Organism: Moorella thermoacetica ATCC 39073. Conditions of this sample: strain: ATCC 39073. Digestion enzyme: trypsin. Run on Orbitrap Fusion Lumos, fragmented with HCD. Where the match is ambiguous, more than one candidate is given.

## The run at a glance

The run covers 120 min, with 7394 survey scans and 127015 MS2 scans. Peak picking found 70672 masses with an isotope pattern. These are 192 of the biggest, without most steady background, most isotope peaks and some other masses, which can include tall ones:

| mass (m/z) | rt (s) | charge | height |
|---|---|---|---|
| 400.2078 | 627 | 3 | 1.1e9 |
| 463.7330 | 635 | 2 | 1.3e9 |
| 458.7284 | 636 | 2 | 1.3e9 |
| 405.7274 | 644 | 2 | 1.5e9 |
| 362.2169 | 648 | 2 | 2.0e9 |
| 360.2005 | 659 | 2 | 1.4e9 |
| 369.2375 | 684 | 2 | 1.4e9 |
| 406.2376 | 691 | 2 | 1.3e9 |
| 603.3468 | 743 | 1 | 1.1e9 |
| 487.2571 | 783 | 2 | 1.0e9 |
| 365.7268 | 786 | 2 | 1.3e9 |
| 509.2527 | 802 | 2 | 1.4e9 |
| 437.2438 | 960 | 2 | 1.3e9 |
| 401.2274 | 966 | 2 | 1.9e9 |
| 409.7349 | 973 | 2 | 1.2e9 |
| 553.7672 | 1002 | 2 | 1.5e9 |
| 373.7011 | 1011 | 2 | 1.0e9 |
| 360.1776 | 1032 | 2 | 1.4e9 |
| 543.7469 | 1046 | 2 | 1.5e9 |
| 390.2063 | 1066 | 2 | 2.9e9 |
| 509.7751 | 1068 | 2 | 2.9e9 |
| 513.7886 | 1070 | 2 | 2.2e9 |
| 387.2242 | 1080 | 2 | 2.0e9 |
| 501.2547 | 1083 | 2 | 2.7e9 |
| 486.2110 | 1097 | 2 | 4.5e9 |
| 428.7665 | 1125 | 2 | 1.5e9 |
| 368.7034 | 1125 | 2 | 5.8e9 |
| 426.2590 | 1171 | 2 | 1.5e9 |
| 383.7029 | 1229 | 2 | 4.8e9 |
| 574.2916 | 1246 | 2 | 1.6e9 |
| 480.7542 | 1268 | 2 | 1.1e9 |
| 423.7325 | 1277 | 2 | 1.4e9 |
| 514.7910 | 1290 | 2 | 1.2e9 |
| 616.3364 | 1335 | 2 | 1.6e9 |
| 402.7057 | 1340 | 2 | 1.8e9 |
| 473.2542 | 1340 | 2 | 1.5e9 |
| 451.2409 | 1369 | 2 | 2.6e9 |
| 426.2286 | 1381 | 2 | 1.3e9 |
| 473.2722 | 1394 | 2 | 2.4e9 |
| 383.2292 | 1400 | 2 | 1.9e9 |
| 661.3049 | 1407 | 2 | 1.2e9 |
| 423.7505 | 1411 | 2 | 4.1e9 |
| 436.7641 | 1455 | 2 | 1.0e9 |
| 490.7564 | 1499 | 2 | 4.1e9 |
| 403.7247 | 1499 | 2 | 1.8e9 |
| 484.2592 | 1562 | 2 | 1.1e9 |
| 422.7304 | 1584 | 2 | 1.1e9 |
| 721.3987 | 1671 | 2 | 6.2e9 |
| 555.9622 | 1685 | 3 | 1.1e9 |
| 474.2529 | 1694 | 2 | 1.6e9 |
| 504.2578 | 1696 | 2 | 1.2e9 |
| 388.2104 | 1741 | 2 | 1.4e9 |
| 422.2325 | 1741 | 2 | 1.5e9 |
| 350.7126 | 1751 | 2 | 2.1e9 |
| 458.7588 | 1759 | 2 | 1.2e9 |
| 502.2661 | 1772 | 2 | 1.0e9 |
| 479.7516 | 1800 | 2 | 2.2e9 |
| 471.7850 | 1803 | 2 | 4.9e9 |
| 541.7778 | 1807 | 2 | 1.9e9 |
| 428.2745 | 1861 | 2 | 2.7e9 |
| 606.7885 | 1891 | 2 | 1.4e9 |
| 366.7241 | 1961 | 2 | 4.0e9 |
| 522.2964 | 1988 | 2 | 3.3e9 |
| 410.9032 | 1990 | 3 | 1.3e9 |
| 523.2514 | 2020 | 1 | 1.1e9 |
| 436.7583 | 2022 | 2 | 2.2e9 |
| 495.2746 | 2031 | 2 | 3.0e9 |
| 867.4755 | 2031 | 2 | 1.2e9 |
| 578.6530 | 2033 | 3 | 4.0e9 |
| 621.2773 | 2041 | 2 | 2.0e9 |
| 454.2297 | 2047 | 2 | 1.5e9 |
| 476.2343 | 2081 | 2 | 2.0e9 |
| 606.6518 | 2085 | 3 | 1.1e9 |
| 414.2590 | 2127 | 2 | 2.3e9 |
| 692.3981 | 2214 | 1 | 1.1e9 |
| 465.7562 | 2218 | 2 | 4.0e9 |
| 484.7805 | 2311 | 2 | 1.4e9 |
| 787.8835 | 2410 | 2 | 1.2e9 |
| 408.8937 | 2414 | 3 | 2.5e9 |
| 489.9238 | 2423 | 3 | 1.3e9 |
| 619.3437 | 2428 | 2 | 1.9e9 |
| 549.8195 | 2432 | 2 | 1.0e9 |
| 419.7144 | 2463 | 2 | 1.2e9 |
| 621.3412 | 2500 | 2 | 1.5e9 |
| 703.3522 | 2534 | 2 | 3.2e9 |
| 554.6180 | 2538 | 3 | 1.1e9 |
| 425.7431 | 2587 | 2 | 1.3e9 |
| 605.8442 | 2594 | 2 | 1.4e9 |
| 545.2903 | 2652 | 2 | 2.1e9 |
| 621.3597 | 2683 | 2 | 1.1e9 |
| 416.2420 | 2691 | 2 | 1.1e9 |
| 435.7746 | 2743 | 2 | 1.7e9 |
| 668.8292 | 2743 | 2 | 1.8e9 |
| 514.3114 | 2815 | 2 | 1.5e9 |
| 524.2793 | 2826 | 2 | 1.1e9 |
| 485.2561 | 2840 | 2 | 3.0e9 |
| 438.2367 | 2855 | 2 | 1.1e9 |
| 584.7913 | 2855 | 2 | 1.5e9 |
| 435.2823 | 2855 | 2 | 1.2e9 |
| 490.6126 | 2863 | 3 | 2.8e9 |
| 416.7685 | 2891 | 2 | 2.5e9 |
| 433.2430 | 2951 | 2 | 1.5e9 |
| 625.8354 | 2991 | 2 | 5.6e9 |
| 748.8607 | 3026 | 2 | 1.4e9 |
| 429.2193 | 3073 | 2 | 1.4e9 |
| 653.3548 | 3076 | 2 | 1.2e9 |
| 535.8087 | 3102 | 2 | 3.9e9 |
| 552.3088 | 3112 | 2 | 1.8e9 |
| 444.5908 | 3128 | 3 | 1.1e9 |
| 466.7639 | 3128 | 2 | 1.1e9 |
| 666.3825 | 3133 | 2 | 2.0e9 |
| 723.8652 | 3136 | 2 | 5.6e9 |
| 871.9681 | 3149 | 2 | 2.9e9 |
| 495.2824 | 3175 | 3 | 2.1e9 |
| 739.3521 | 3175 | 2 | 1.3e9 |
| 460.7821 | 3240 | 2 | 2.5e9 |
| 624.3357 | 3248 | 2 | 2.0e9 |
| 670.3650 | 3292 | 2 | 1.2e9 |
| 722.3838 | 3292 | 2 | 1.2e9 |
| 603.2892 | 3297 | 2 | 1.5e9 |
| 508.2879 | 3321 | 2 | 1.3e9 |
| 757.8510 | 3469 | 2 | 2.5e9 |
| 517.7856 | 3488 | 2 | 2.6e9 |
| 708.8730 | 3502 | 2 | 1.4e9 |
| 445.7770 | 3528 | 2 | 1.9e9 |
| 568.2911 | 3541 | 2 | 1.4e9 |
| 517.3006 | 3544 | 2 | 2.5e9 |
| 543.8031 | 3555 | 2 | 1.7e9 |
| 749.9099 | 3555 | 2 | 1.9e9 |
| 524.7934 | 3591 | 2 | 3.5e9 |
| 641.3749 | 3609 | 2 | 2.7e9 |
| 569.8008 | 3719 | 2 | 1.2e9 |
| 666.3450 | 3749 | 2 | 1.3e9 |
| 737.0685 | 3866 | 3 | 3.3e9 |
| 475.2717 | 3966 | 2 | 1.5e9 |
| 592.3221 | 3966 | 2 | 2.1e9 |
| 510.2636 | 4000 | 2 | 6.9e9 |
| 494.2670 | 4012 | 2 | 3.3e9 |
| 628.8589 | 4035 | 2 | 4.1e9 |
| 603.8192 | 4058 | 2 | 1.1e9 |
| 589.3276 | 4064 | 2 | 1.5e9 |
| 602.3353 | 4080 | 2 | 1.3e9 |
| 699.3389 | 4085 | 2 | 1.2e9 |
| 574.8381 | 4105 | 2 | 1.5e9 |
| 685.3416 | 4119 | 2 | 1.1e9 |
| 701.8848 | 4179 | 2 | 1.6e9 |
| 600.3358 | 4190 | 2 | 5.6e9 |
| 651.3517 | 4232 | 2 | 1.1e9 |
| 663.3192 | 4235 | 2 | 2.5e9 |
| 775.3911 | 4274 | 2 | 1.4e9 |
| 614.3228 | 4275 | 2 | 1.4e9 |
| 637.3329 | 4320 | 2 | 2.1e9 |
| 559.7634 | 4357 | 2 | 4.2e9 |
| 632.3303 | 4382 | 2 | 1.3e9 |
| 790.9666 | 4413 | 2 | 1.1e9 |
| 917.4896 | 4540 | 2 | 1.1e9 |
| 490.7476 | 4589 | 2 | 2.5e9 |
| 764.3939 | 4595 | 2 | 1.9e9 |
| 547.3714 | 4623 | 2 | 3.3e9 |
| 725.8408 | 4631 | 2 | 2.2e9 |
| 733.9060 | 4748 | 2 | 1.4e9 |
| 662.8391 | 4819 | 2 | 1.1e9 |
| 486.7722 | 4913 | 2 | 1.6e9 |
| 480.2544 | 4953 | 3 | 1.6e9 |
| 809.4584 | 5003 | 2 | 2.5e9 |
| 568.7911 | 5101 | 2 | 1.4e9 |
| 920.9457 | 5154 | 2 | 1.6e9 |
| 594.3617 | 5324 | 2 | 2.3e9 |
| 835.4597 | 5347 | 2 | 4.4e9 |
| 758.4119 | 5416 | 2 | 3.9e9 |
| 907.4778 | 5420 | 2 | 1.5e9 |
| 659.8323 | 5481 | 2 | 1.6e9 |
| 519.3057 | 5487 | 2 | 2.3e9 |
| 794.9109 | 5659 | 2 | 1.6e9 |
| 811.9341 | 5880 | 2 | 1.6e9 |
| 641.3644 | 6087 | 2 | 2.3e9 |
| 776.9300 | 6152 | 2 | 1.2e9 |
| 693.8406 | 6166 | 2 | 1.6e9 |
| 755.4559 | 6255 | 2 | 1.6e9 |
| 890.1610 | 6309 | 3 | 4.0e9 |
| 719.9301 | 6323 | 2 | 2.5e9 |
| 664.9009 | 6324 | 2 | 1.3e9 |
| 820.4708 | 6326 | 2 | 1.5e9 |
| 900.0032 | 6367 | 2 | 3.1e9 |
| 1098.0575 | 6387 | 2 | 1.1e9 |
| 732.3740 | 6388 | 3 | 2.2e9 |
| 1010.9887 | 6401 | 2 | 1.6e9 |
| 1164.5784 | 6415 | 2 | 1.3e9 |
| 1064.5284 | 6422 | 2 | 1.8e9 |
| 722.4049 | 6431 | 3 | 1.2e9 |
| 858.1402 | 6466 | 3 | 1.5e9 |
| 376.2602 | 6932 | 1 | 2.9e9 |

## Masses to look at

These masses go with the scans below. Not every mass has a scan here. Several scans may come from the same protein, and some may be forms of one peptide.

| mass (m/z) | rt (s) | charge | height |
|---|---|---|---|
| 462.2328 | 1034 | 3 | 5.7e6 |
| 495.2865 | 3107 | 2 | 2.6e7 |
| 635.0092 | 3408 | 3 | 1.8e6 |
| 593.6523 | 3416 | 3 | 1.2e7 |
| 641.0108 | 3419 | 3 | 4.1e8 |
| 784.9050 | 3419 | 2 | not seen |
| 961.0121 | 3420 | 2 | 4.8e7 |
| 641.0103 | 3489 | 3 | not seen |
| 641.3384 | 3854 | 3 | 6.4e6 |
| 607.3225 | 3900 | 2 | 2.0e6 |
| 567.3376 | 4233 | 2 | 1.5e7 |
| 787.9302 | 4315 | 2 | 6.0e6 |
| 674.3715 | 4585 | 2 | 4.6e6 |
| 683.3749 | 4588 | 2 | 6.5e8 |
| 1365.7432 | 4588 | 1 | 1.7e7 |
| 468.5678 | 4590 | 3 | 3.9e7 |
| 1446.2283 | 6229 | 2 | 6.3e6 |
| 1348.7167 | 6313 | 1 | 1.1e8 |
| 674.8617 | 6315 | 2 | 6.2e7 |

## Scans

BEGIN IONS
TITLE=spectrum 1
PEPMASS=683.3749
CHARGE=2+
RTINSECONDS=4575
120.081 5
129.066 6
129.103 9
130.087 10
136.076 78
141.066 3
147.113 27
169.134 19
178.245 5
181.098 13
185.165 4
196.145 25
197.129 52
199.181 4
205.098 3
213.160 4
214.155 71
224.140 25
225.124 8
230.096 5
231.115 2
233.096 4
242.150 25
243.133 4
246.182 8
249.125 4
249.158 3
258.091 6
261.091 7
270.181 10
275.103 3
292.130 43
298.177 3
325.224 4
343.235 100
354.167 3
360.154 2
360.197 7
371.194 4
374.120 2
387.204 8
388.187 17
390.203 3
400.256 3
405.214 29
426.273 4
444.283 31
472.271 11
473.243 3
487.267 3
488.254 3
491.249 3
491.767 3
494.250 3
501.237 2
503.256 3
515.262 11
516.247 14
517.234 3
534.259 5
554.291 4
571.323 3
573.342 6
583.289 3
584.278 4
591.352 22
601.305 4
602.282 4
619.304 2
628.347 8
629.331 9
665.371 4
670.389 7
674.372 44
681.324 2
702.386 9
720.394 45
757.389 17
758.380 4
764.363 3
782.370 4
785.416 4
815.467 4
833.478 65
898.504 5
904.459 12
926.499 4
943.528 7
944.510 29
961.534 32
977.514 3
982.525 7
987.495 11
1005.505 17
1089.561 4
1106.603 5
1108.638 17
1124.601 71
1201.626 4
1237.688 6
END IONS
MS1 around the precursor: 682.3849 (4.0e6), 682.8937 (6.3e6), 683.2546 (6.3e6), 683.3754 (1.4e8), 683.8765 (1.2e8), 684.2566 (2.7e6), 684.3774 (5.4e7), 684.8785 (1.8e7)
Candidate peptides:
- QLYQLEFTPVK: 0.99
From: Iron-containing alcohol dehydrogenase (Moth_1911, Q2RH78)
What each peak is: 120.081: immonium F | 129.103: y1-H2O | 130.087: y1-NH3 | 136.076: immonium Y | 147.113: y1 | 169.134: int. PV-CO | 197.129: int. PV | 214.155: a2 | 224.140: b2-H2O | 225.124: b2-NH3 | 231.115: int. FT-H2O | 242.150: b2 | 243.133: int. LE | 246.182: y2 | 249.125: int. FT | 292.130: int. YQ | 298.177: int. TPV | 325.224: y3-H2O | 343.235: y3 | 371.194: int. QLE | 387.204: b3-H2O | 388.187: b3-NH3 | 390.203: int. LEF | 405.214: b3 | 426.273: y4-H2O | 444.283: y4 | 472.271: y8-H2O^2 | 491.249: int. LEFT | 515.262: b4-H2O | 516.247: b4-NH3 | 534.259: int. YQLE | 554.291: y9-NH3^2 | 573.342: y5-H2O | 591.352: y5 | 628.347: b5-H2O | 629.331: b5-NH3 | 674.372: prec-H2O^2 | 702.386: y6-H2O | 720.394: y6 | 757.389: b6-H2O | 758.380: b6-NH3 | 815.467: y7-H2O | 833.478: y7 | 904.459: b7-H2O | 943.528: y8-H2O | 944.510: y8-NH3 | 961.534: y8 | 1005.505: b8-H2O | 1124.601: y9 | 1201.626: b10-H2O | 1237.688: y10

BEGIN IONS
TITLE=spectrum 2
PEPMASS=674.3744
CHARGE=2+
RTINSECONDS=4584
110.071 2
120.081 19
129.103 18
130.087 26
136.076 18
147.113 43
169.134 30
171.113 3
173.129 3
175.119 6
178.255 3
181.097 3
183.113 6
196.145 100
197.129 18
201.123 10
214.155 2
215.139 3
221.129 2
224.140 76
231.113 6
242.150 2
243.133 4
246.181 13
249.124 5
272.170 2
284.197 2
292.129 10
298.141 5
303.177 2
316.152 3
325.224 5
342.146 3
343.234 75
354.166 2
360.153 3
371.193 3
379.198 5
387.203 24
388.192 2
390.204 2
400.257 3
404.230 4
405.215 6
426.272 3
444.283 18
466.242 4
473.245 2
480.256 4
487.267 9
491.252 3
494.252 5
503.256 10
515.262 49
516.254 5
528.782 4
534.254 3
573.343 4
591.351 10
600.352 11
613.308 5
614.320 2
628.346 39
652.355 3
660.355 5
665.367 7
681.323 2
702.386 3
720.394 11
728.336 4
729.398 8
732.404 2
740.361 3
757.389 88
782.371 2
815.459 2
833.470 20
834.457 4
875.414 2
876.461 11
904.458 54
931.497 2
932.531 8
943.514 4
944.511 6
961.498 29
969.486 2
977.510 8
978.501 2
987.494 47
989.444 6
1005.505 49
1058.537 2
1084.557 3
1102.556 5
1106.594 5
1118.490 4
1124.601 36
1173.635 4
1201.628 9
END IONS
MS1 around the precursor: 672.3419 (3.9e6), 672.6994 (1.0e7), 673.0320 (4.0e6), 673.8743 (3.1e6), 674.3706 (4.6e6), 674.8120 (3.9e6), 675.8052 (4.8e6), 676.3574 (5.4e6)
Candidate peptides: not identified

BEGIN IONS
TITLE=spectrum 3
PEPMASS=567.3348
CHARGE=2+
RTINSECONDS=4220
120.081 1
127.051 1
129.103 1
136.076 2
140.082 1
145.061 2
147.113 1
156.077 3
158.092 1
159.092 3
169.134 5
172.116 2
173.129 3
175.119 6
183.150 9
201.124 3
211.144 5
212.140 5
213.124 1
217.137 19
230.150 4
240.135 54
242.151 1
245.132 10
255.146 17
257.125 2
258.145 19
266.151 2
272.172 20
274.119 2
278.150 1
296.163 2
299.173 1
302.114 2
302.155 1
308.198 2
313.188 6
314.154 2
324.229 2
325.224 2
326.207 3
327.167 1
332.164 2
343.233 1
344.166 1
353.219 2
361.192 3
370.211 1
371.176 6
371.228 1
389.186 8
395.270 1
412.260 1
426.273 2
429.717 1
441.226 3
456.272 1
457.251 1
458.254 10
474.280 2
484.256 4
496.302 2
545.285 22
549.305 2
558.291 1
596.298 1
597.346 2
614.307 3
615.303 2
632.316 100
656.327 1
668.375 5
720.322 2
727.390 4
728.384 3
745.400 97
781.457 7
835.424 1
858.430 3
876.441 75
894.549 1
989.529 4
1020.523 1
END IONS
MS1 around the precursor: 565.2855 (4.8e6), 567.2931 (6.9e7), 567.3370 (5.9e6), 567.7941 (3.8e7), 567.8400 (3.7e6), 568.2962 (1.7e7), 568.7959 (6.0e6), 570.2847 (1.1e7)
Candidate peptides:
- AAPIIAINLTH: 0.90
From: Iron-containing alcohol dehydrogenase (Moth_1911, Q2RH78)
What each peak is: 156.077: y1 | 212.140: a3 | 240.135: b3 | 257.125: y2 | 299.173: y5^2 | 325.224: a4 | 353.219: b4 | 370.211: y3 | 484.256: y4 | 496.302: y9^2 | 597.346: y5 | 668.375: y6 | 781.457: y7 | 894.549: y8

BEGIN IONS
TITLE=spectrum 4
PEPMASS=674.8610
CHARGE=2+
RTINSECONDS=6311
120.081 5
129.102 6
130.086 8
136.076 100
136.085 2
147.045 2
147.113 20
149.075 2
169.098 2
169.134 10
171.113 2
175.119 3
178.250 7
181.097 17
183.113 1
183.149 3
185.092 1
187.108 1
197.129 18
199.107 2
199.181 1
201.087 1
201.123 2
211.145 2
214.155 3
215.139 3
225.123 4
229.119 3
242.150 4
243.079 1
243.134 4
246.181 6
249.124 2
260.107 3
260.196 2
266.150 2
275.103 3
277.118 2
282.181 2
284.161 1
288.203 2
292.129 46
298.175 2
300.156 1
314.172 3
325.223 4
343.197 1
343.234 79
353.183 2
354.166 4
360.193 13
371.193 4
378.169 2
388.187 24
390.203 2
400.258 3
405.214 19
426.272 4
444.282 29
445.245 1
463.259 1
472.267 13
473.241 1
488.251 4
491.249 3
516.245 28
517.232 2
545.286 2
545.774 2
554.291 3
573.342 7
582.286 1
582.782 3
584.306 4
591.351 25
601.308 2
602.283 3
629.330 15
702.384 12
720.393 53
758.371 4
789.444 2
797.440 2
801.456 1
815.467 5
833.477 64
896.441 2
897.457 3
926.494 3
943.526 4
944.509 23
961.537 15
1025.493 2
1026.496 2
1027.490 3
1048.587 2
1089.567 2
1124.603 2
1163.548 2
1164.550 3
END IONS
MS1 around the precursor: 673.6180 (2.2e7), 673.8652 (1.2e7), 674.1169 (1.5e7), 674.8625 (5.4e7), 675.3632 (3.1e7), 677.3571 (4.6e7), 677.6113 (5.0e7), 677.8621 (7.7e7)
Compared with scan 1, the neutral mass is about 17.03 Da lighter. Shared peaks include scan 1's y2, y3, y4, y5, y6, y7, y8 and y9. Shifted by that mass: scan 1's b2 to 225.123, b3 to 388.187.
Candidate peptides:
- (-17.03)-QLYQLEFTPVK: 0.99
From: Iron-containing alcohol dehydrogenase (Moth_1911, Q2RH78)
What each peak is: 120.081: immonium F | 129.102: y1-H2O | 130.086: y1-NH3 | 136.076: immonium Y | 147.113: y1 | 171.113: int. TP-CO | 181.097: int. TP-H2O | 197.129: a2 | 199.107: int. TP | 214.155: int. QL-CO | 215.139: int. LE-CO | 225.123: b2 | 242.150: int. QL | 243.134: int. LE | 246.181: y2 | 249.124: int. FT | 277.118: int. EF | 292.129: int. YQ | 298.175: int. TPV | 325.223: y3-H2O | 343.234: y3 | 353.183: int. QLE-H2O | 360.193: a3 | 371.193: int. QLE | 378.169: int. EFT | 388.187: b3 | 390.203: int. LEF | 405.214: int. LYQ | 426.272: y4-H2O | 444.282: y4 | 445.245: int. FTPV | 472.267: y8-H2O^2 | 488.251: a4 | 491.249: int. LEFT | 516.245: b4 | 554.291: y9-NH3^2 | 573.342: y5-H2O | 591.351: y5 | 629.330: b5 | 702.384: y6-H2O | 720.393: y6 | 758.371: b6 | 815.467: y7-H2O | 833.477: y7 | 943.526: y8-H2O | 944.509: y8-NH3 | 961.537: y8 | 1124.603: y9

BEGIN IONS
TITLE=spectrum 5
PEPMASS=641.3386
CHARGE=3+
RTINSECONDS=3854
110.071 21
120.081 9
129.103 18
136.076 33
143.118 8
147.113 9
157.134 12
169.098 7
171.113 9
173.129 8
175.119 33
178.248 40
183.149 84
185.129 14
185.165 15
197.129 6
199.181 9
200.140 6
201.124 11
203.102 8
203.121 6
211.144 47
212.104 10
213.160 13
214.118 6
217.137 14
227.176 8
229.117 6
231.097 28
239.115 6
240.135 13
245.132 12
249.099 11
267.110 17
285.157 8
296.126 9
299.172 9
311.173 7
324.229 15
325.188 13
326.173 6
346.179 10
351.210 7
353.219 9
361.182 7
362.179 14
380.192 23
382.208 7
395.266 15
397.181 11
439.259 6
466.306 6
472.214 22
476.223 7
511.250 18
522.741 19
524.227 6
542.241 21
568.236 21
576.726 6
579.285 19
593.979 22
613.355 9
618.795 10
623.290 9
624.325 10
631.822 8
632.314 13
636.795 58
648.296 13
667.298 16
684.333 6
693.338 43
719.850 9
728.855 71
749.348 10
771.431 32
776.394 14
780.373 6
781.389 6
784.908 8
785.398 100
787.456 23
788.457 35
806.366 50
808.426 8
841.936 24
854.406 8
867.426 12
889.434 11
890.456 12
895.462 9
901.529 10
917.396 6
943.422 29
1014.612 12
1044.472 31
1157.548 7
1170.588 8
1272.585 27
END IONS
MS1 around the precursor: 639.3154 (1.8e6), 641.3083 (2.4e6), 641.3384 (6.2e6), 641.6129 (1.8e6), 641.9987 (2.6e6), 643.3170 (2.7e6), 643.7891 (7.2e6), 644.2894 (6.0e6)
Compared with scan 3, the neutral mass is about 788.34 Da heavier. The peaks in common include scan 3's b3 and b4. Shifted by that mass, divided by the ion's charge: that scan's y4 to 1272.585 (y12 here), y5^2 to 693.338 (y13^2 here).
Candidate peptides:
- AAPIIAIN(+0.98)LTHGTGTEADR: 0.99
From: Iron-containing alcohol dehydrogenase (Moth_1911, Q2RH78)
What each peak is: 110.071: immonium H | 175.119: y1 | 240.135: b3 | 324.229: int. PII | 353.219: b4 | 361.182: y3 | 395.266: int. APII | 397.181: int. THGT | 466.306: b5 | 472.214: y9^2 | 522.741: y10^2 | 579.285: y11^2 | 593.979: y17^3 | 636.795: y12^2 | 648.296: y6 | 684.333: y13-H2O^2 | 693.338: y13^2 | 719.850: y14-H2O^2 | 728.855: y14^2 | 749.348: y7 | 776.394: y15-H2O^2 | 785.398: y15^2 | 806.366: y8 | 808.426: b17-NH3^2 | 841.936: y16^2 | 943.422: y9 | 1044.472: y10 | 1157.548: y11 | 1272.585: y12

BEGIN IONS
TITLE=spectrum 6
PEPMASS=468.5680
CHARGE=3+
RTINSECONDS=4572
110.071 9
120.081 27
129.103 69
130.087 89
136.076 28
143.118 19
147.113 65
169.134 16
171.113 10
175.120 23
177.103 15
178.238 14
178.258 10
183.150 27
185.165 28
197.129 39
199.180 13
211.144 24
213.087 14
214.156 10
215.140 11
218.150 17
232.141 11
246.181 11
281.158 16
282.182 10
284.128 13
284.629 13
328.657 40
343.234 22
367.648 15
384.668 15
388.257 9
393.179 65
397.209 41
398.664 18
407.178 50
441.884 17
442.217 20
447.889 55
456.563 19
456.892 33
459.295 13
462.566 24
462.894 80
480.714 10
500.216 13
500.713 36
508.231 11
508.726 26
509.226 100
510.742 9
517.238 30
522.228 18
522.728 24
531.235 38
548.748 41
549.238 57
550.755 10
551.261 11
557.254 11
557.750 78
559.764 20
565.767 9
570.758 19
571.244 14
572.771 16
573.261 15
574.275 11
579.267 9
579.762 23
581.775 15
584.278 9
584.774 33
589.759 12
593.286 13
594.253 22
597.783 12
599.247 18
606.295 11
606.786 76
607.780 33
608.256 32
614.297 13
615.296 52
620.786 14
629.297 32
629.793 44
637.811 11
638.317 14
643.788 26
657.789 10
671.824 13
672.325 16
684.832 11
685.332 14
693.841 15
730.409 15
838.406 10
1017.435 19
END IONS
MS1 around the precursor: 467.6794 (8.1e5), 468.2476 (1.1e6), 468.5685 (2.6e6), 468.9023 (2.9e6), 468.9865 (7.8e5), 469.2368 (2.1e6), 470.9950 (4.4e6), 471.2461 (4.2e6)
Candidate peptides:
- QLYQLEFTPVK + a calcium ion in place of two protons (+37.947 Da) (site open): 0.30
From: Iron-containing alcohol dehydrogenase (Moth_1911, Q2RH78), if the peptide is right
What each peak is: 120.081: immonium F | 129.103: y1-H2O | 130.087: y1-NH3 | 136.076: immonium Y | 147.113: y1 | 214.156: a2 | 246.181: y2 | 343.234: y3 | 462.566: prec-H2O^3 | 462.894: prec-NH3^3 | 572.771: y9-H2O^2 | 573.261: y9-NH3^2 | 581.775: y9^2 | 638.317: y10^2

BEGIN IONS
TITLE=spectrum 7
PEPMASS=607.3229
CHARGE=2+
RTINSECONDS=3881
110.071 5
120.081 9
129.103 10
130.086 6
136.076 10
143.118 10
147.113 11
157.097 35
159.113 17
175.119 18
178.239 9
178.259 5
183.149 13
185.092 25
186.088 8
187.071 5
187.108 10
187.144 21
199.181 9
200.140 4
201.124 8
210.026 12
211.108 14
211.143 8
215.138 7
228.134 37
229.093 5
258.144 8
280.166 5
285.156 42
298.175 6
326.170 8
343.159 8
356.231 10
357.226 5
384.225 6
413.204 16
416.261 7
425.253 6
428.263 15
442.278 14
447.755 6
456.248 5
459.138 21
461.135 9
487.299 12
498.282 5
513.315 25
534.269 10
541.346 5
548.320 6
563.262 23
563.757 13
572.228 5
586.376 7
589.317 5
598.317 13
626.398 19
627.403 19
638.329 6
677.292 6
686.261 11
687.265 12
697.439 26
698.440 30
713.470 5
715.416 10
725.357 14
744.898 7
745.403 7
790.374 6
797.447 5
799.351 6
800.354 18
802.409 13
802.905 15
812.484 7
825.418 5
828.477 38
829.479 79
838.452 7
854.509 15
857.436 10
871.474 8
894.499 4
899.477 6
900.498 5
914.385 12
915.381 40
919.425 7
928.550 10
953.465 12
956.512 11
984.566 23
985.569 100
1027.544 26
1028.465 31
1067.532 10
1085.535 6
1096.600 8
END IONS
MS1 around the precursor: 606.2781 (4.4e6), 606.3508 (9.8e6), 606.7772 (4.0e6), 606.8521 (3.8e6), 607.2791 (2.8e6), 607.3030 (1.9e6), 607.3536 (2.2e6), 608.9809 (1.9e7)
Candidate peptides: unknown

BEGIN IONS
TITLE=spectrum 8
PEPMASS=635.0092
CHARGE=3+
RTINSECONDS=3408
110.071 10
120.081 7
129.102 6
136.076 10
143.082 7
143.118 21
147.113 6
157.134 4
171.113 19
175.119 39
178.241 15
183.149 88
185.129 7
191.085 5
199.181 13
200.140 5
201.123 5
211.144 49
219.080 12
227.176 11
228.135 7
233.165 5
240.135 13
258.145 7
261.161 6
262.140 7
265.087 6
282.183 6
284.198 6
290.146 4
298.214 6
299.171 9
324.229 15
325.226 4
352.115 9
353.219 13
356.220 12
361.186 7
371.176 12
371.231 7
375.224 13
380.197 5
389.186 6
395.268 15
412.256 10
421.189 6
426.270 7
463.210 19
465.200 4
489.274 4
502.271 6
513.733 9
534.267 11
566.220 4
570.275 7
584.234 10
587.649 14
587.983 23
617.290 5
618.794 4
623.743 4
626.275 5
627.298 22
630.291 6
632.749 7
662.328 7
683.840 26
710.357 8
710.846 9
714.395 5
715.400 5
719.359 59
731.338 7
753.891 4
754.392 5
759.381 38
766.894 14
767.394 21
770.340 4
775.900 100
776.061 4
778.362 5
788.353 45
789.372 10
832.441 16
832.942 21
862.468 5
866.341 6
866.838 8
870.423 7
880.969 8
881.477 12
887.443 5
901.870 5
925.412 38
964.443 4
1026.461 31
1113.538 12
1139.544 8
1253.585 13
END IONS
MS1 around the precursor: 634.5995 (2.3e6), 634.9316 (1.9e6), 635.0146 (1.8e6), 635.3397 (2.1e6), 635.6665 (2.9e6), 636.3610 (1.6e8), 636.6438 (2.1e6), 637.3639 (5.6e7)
Candidate peptides:
- AAPIIAINLTHGTGT(-18.01)EADR: 0.45
- AAPIIAINLTHGTGTE(-18.01)ADR: 0.25
- AAPIIAINLTHGT(-18.01)GTEADR: 0.15
The peaks do not settle the modification site.
From: Iron-containing alcohol dehydrogenase (Moth_1911, Q2RH78)
What each peak is for the leading candidate: 110.071: immonium H | 143.082: b2 | 157.134: int. IA-CO | 175.119: y1 | 183.149: int. PI-CO | 185.129: int. IA | 199.181: int. II-CO | 200.140: int. IN-CO | 211.144: int. PI | 227.176: int. II | 228.135: int. IN | 240.135: b3 | 282.183: int. API | 290.146: y2 | 298.214: int. IIA | 299.171: int. AIN | 324.229: int. PII | 325.226: a4 | 353.219: b4 | 361.186: y3 | 395.268: int. APII | 412.256: int. IAIN | 463.210: y9^2 | 513.733: y10^2 | 570.275: y11^2 | 587.649: y17^3 | 587.983: y17^3 iso1 | 627.298: y12^2 | 630.291: y6 | 683.840: y13^2 | 710.357: y14-H2O^2 | 710.846: y14-NH3^2 | 719.359: y14^2 | 731.338: y7 | 766.894: y15-H2O^2 | 767.394: y15-NH3^2 | 770.340: y8-H2O | 775.900: y15^2 | 788.353: y8 | 832.441: y16^2 | 832.942: y16^2 iso1 | 880.969: y17^2 | 881.477: y17^2 iso1 | 925.412: y9 | 1026.461: y10 | 1139.544: y11 | 1253.585: y12

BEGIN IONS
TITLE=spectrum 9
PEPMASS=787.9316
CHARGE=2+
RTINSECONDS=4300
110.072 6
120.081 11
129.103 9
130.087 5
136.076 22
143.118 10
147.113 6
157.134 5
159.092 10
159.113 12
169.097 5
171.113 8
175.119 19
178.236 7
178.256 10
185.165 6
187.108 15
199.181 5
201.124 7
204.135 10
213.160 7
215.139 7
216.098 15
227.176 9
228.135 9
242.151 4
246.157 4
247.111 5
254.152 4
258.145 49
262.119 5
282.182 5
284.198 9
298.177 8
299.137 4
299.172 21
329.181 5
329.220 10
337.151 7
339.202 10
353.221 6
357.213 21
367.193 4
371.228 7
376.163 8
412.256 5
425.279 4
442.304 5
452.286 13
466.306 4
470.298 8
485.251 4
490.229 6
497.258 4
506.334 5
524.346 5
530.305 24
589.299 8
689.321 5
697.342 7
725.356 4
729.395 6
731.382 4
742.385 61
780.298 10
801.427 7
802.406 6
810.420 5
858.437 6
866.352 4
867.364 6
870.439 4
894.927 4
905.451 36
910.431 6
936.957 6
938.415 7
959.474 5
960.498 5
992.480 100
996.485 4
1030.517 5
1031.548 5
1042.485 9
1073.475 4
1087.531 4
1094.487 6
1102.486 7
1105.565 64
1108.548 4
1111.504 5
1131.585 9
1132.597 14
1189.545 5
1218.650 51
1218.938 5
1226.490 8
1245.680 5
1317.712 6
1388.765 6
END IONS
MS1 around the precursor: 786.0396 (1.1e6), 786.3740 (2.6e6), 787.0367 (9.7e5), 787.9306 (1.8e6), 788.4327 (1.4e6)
Candidate peptides:
- SVAVLLSYPDK(+42.01)NAR: 0.90
From: Iron-containing alcohol dehydrogenase (Moth_1911, Q2RH78)
What each peak is: 136.076: immonium Y | 143.118: immonium K(ac) | 159.113: a2 | 169.097: b2-H2O | 171.113: int. VA | 175.119: y1 | 185.165: int. VL-CO | 187.108: b2 | 199.181: int. LL-CO | 201.124: int. LS | 213.160: int. VL | 227.176: int. LL | 246.157: y2 | 258.145: b3 | 284.198: int. AVL | 329.220: a4 | 339.202: b4-H2O | 357.213: b4 | 442.304: a5 | 452.286: b5-H2O | 470.298: b5 | 530.305: y4 | 725.356: y6-NH3 | 742.385: y6 | 905.451: y7 | 992.480: y8 | 1105.565: y9 | 1218.650: y10 | 1317.712: y11 | 1388.765: y12

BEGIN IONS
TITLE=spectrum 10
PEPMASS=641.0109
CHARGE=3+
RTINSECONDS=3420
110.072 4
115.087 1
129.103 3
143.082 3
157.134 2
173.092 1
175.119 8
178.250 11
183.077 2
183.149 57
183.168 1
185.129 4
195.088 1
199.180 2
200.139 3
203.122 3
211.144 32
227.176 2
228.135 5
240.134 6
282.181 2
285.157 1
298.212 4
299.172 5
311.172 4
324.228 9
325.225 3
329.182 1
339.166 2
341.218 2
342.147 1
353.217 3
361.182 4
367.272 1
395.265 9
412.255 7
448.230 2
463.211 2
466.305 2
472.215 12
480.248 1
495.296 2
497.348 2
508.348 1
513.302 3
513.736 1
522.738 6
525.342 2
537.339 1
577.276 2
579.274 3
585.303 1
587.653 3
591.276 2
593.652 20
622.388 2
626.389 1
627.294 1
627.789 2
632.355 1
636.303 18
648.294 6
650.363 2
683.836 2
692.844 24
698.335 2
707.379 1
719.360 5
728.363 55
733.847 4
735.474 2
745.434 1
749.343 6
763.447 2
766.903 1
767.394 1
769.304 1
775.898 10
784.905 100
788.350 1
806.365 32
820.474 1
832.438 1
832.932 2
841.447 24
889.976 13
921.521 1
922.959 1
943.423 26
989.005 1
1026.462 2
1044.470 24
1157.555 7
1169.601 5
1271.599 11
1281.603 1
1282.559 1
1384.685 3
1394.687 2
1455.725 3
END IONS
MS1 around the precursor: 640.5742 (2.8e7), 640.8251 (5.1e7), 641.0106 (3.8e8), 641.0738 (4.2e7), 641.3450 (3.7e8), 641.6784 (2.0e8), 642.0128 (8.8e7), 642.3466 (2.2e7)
Against scan 5, the neutral mass is about 0.98 Da lighter. The peaks in common include that scan's y6, y7, y8, y9, y9^2, y10, y10^2 and y11. Moved by the same mass, divided by the ion's charge: scan 5's y12 to 1271.599, y12^2 to 636.303, y13^2 to 692.844, y14^2 to 728.363, y15^2 to 784.905.
Candidate peptides:
- AAPIIAINLTHGTGTEADR: 0.99
From: Iron-containing alcohol dehydrogenase (Moth_1911, Q2RH78)
What each peak is: 110.072: immonium H | 115.087: a2 | 143.082: b2 | 157.134: int. IA-CO | 175.119: y1 | 183.149: int. PI-CO | 185.129: int. IA | 195.088: int. HG | 199.180: int. II-CO | 200.139: int. IN-CO | 211.144: int. PI | 227.176: int. II | 228.135: int. IN | 240.134: b3 | 282.181: int. API | 298.212: int. IIA | 299.172: int. AIN | 311.172: int. NLT-H2O | 324.228: int. PII | 325.225: a4 | 329.182: int. NLT | 341.218: int. INL | 353.217: b4 | 361.182: y3 | 395.265: int. APII | 412.255: int. IAIN | 463.211: y9-H2O^2 | 466.305: b5 | 472.215: y9^2 | 508.348: int. PIIAI | 513.736: y10-H2O^2 | 522.738: y10^2 | 537.339: b6 | 591.276: y5 | 593.652: y17^3 | 627.294: y12-H2O^2 | 627.789: y12-NH3^2 | 636.303: y12^2 | 648.294: y6 | 683.836: y13-H2O^2 | 692.844: y13^2 | 719.360: y14-H2O^2 | 728.363: y14^2 | 749.343: y7 | 775.898: y15-H2O^2 | 784.905: y15^2 | 788.350: y8-H2O | 806.365: y8 | 832.438: y16-H2O^2 | 832.932: y16-NH3^2 | 841.447: y16^2 | 889.976: y17^2 | 943.423: y9 | 1026.462: y10-H2O | 1044.470: y10 | 1157.555: y11 | 1271.599: y12 | 1384.685: y13 | 1455.725: y14

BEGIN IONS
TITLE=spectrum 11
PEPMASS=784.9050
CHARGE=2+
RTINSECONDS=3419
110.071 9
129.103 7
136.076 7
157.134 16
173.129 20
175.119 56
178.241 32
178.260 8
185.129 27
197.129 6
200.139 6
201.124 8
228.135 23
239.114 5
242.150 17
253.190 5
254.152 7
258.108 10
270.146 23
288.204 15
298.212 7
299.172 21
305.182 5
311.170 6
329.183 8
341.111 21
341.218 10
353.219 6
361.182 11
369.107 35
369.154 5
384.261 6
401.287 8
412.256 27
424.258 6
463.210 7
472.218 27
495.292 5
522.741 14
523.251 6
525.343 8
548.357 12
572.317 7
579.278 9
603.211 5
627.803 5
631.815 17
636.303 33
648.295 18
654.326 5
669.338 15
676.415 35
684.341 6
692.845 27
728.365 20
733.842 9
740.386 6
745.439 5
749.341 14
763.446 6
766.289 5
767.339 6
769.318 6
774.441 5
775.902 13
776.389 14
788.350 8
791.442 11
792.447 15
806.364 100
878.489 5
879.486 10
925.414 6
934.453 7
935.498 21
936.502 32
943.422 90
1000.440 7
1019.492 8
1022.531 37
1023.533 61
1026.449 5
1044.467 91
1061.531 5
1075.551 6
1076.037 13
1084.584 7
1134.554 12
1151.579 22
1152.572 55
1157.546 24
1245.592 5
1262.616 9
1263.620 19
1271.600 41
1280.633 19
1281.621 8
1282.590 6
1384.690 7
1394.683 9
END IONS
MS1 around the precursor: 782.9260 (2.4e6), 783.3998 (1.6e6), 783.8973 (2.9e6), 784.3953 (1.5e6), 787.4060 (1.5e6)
Relative to scan 10, the neutral mass is about 352.22 Da lighter. The peaks in common include that scan's y10, y10^2, y11, y12, y12^2, y13, y13^2 and y14^2. Moved by the same mass: that scan's b6 to 185.129 (b2 here).
Candidate peptides:
- IAINLTHGTGTEADR: 0.99
From: Iron-containing alcohol dehydrogenase (Moth_1911, Q2RH78)
What each peak is: 110.071: immonium H | 157.134: a2 | 175.119: y1 | 185.129: b2 | 200.139: int. IN-CO | 228.135: int. IN | 239.114: int. TH | 298.212: b3 | 299.172: int. AIN | 311.170: int. NLT-H2O | 329.183: int. NLT | 341.218: int. INL | 361.182: y3 | 384.261: a4 | 412.256: b4 | 463.210: y9-H2O^2 | 472.218: y9^2 | 522.741: y10^2 | 525.343: b5 | 579.278: y11^2 | 631.815: b13-NH3^2 | 636.303: y12^2 | 648.295: y6 | 684.341: y13-NH3^2 | 692.845: y13^2 | 728.365: y14^2 | 745.439: b7-H2O | 749.341: y7 | 763.446: b7 | 775.902: prec-H2O^2 | 776.389: prec-NH3^2 | 788.350: y8-H2O | 806.364: y8 | 925.414: y9-H2O | 943.422: y9 | 1026.449: y10-H2O | 1044.467: y10 | 1157.546: y11 | 1271.600: y12 | 1384.690: y13 | 1394.683: b14

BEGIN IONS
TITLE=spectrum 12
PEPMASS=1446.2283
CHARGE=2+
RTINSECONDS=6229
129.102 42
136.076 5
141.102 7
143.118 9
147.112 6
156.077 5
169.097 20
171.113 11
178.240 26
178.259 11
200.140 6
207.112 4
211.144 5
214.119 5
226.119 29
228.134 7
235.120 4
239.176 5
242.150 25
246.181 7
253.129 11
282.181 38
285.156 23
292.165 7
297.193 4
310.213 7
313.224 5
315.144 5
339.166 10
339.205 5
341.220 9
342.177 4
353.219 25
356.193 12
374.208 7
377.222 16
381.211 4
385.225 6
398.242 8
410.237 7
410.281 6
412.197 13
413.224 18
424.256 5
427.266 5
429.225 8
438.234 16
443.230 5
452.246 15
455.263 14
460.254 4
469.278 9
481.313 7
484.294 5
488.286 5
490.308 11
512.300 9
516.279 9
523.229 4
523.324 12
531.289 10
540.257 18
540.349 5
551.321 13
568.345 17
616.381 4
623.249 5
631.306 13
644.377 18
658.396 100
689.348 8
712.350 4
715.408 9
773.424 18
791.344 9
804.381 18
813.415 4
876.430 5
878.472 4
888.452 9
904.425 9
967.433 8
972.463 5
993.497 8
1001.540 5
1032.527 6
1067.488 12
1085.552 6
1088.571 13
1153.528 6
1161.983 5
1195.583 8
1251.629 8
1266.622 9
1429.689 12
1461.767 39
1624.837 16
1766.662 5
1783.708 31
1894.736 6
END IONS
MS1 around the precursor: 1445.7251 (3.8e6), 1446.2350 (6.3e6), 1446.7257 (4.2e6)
Candidate peptides:
- AYKPAIAYDC(+57.02)IYPLYSIDDPALMVK isolated at M+1: 0.98
From: Iron-containing alcohol dehydrogenase (Moth_1911, Q2RH78)
What each peak is: 129.102: y1-H2O | 136.076: immonium Y | 147.112: y1 | 207.112: a2 | 246.181: y2 | 282.181: int. PAI | 297.193: int. KPA | 353.219: int. PAIA | 374.208: int. IYP | 377.222: y3 | 413.224: int. PALM | 443.230: b4-NH3 | 460.254: b4 | 490.308: y4 | 516.279: int. PAIAY | 531.289: b5 | 616.381: a6 | 631.306: int. PAIAYD | 644.377: b6 | 658.396: y6 | 689.348: int. PLYSID | 715.408: b7 | 773.424: y7 | 878.472: b8 | 888.452: y8 | 993.497: b9 | 1001.540: y9 | 1088.571: y10 | 1153.528: b10 | 1251.629: y11 | 1266.622: b11 | 1429.689: b12 | 1461.767: y13 | 1624.837: y14

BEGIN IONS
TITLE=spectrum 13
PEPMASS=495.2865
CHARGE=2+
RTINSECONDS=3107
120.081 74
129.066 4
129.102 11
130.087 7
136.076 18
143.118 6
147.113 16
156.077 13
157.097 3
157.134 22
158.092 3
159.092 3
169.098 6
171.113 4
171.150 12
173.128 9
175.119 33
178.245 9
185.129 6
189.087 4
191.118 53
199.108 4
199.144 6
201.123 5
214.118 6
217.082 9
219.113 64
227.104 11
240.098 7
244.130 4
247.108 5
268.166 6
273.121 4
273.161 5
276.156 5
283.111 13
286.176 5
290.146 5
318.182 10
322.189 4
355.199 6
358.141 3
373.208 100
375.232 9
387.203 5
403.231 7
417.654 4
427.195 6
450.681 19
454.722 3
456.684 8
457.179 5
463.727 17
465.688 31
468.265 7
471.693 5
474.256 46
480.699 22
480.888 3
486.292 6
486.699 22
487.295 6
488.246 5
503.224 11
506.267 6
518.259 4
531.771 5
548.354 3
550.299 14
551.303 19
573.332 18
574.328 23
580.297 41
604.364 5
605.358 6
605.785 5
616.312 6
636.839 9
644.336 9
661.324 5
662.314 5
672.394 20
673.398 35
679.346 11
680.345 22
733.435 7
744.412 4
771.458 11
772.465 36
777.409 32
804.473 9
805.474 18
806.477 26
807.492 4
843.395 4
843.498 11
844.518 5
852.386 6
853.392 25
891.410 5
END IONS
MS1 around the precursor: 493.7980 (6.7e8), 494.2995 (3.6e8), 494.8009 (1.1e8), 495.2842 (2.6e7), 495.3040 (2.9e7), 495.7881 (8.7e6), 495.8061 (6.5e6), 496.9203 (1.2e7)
Candidate peptides:
- FAVVSIPEK: 0.99
From: Iron-containing alcohol dehydrogenase (Moth_1911, Q2RH78)
What each peak is: 120.081: immonium F | 129.102: y1-H2O | 130.087: y1-NH3 | 147.113: y1 | 191.118: a2 | 219.113: b2 | 268.166: int. VVS-H2O | 276.156: y2 | 286.176: int. VVS | 318.182: b3 | 355.199: y3-H2O | 373.208: y3 | 486.292: y4 | 672.394: y6 | 771.458: y7

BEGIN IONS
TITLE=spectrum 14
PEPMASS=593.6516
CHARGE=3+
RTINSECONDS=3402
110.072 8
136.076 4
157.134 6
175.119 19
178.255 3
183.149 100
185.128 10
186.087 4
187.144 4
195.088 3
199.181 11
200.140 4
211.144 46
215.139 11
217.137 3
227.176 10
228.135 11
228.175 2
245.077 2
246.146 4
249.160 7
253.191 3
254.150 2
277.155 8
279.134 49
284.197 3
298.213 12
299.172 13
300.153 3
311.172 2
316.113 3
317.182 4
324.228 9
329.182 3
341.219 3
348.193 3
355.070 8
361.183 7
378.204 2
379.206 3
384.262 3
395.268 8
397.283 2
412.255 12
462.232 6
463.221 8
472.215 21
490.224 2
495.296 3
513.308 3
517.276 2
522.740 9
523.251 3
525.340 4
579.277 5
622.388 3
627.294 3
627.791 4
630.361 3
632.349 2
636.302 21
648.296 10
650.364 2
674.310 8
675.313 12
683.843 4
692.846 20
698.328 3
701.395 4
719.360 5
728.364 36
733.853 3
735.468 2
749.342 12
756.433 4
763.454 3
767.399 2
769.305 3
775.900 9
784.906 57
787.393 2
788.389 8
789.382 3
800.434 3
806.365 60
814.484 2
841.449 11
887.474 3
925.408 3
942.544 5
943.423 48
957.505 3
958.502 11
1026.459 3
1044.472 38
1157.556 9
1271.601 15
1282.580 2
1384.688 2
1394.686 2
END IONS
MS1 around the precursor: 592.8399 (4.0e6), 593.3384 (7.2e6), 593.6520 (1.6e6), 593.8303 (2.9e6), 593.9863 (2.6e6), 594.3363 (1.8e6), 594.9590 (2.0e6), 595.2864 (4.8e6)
Compared with scan 10, the neutral mass is about 142.08 Da lighter. The peaks in common include that scan's y11, y12, y12^2, y13, y13^2, y14^2, y15^2 and y16^2. Moved by the same mass: scan 10's b4 to 211.144 (b2 here), b5 to 324.228 (b3 here), b6 to 395.268 (b4 here).
Candidate peptides:
- PIIAINLTHGTGTEADR: 0.99
From: Iron-containing alcohol dehydrogenase (Moth_1911, Q2RH78)
What each peak is: 110.072: immonium H | 157.134: int. IA-CO | 175.119: y1 | 183.149: a2 | 185.128: int. IA | 187.144: int. LT-CO | 195.088: int. HG | 199.181: int. II-CO | 200.140: int. IN-CO | 211.144: b2 | 215.139: int. LT | 227.176: int. II | 228.135: int. IN | 298.213: int. IIA | 299.172: int. AIN | 311.172: int. NLT-H2O | 316.113: int. EAD | 324.228: b3 | 329.182: int. NLT | 341.219: int. INL | 361.183: y3 | 395.268: b4 | 412.255: int. IAIN | 472.215: y9^2 | 490.224: y4 | 522.740: y10^2 | 579.277: y11^2 | 622.388: b6 | 627.294: y12-H2O^2 | 627.791: y12-NH3^2 | 636.302: y12^2 | 648.296: y6 | 683.843: y13-H2O^2 | 692.846: y13^2 | 719.360: y14-H2O^2 | 728.364: y14^2 | 749.342: y7 | 775.900: y15-H2O^2 | 784.906: y15^2 | 806.365: y8 | 841.449: y16^2 | 925.408: y9-H2O | 943.423: y9 | 1026.459: y10-H2O | 1044.472: y10 | 1157.556: y11 | 1271.601: y12 | 1384.688: y13

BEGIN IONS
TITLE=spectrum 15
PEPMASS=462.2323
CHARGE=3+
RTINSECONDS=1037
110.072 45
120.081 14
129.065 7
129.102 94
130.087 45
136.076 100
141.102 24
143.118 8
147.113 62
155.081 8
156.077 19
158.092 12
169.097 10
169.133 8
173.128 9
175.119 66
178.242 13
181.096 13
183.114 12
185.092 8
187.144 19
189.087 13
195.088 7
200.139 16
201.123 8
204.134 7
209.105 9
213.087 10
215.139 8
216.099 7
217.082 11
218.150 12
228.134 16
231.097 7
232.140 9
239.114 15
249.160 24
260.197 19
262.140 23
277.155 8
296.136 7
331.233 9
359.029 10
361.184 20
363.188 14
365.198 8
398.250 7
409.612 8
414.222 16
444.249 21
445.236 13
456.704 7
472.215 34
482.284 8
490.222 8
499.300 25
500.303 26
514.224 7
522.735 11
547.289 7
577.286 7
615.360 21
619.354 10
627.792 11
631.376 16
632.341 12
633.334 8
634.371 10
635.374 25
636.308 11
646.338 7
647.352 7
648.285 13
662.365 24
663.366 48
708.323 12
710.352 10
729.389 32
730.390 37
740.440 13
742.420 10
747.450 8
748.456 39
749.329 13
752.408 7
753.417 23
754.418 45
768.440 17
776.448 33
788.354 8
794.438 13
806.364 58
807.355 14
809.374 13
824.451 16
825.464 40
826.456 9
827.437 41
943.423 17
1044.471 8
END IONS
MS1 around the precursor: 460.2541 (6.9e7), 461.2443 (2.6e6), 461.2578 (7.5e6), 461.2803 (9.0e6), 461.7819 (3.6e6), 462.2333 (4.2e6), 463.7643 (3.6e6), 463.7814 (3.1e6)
Compared with scan 11, the neutral mass is about 184.12 Da lighter. Shared peaks include scan 11's y6, y7, y8, y9, y9^2, y10, y10^2 and y12^2. Moved by the same mass: scan 11's b4 to 228.134 (b2 here).
Candidate peptides:
- INLTHGTGTEADR: 0.99
From: Iron-containing alcohol dehydrogenase (Moth_1911, Q2RH78)
What each peak is: 110.072: immonium H | 158.092: y1-NH3 | 175.119: y1 | 181.096: y3^2 | 200.139: a2 | 216.099: int. GTG | 228.134: b2 | 296.136: y5^2 | 361.184: y3 | 472.215: y9^2 | 490.222: y4 | 514.224: y10-NH3^2 | 522.735: y10^2 | 627.792: y12-NH3^2 | 636.308: y12^2 | 648.285: y6 | 749.329: y7 | 788.354: y8-H2O | 806.364: y8 | 943.423: y9 | 1044.471: y10

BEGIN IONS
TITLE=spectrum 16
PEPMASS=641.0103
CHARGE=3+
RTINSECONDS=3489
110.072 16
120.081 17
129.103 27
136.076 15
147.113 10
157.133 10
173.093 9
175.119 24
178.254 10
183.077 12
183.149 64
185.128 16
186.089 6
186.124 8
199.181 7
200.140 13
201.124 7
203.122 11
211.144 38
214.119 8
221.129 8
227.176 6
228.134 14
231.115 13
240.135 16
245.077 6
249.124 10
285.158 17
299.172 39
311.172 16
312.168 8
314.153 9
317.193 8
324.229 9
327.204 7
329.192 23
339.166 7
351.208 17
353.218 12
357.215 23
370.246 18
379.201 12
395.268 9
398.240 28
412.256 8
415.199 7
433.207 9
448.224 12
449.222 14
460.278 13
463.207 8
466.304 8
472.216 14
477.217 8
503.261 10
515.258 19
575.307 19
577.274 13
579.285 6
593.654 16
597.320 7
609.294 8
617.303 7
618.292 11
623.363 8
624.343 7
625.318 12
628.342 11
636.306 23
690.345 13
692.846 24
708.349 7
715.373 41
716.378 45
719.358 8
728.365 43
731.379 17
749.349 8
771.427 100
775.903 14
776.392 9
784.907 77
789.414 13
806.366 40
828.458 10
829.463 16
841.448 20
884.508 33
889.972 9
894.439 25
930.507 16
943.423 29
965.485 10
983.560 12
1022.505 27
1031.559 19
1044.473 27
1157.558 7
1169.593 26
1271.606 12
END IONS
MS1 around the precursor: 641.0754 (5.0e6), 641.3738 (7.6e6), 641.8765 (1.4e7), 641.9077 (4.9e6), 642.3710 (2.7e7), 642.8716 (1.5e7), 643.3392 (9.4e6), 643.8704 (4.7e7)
Same precursor as scan 10. Recurring here: that scan's y12, y12^2, y13^2, y14^2, y15^2, y16^2, y17^2 and y17^3.
Candidate peptides:
- AAPIIAINLTHGTGTEADR: 0.99
From: Iron-containing alcohol dehydrogenase (Moth_1911, Q2RH78)
What each peak is: 110.072: immonium H | 175.119: y1 | 240.135: b3 | 324.229: int. PII | 353.218: b4 | 395.268: int. APII | 412.256: int. IAIN | 463.207: y9-H2O^2 | 466.304: b5 | 472.216: y9^2 | 579.285: y11^2 | 593.654: y17^3 | 636.306: y12^2 | 692.846: y13^2 | 719.358: y14-H2O^2 | 728.365: y14^2 | 749.349: y7 | 775.903: y15-H2O^2 | 776.392: y15-NH3^2 | 784.907: y15^2 | 806.366: y8 | 841.448: y16^2 | 889.972: y17^2 | 943.423: y9 | 1044.473: y10 | 1157.558: y11 | 1271.606: y12
Probable co-eluting peptide: IANVIPVDEAIK [z=2] - 147.113: y1 | 185.128: b2 | 299.172: b3 | 398.240: b4 | 460.278: y4 | 575.307: y5 | 771.427: y7 | 884.508: y8

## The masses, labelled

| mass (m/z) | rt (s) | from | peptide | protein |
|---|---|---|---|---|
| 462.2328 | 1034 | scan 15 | INLTHGTGTEADR | Iron-containing alcohol dehydrogenase (Q2RH78) |
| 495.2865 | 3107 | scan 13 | FAVVSIPEK | Iron-containing alcohol dehydrogenase (Q2RH78) |
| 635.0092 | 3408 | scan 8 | AAPIIAINLTHGTGT(-18.01)EADR (site uncertain) | Iron-containing alcohol dehydrogenase (Q2RH78) |
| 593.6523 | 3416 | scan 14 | PIIAINLTHGTGTEADR | Iron-containing alcohol dehydrogenase (Q2RH78) |
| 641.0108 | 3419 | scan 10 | AAPIIAINLTHGTGTEADR | Iron-containing alcohol dehydrogenase (Q2RH78) |
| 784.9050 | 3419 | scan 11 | IAINLTHGTGTEADR | Iron-containing alcohol dehydrogenase (Q2RH78) |
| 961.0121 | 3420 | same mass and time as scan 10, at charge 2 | AAPIIAINLTHGTGTEADR | Iron-containing alcohol dehydrogenase (Q2RH78) |
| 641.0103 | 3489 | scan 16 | AAPIIAINLTHGTGTEADR | Iron-containing alcohol dehydrogenase (Q2RH78) |
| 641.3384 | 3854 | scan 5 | AAPIIAIN(+0.98)LTHGTGTEADR | Iron-containing alcohol dehydrogenase (Q2RH78) |
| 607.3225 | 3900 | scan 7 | unknown | - |
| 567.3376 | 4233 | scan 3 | AAPIIAINLTH | Iron-containing alcohol dehydrogenase (Q2RH78) |
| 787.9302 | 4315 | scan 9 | SVAVLLSYPDK(+42.01)NAR | Iron-containing alcohol dehydrogenase (Q2RH78) |
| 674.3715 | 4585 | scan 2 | unknown | - |
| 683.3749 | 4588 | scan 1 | QLYQLEFTPVK | Iron-containing alcohol dehydrogenase (Q2RH78) |
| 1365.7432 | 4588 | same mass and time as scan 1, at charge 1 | QLYQLEFTPVK | Iron-containing alcohol dehydrogenase (Q2RH78) |
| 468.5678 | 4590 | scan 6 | QLYQLEFTPVK with a calcium ion in place of two protons (+37.947 Da) (unlocalised) (only a guess) | Iron-containing alcohol dehydrogenase (Q2RH78), if the peptide is right |
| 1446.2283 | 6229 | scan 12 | AYKPAIAYDC(+57.02)IYPLYSIDDPALMVK isolated at M+1 | Iron-containing alcohol dehydrogenase (Q2RH78) |
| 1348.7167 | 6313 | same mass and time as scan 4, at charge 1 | (-17.03)-QLYQLEFTPVK | Iron-containing alcohol dehydrogenase (Q2RH78) |
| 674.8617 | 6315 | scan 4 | (-17.03)-QLYQLEFTPVK | Iron-containing alcohol dehydrogenase (Q2RH78) |

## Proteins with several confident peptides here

- Scans 1, 3, 4, 5, 8, 9, 10, 11, 12, 13, 14, 15 and 16: 9 peptides of Iron-containing alcohol dehydrogenase (Moth_1911, Q2RH78). These scans cover residues 118-195 of its 399 residues. Scan 6 may belong here too.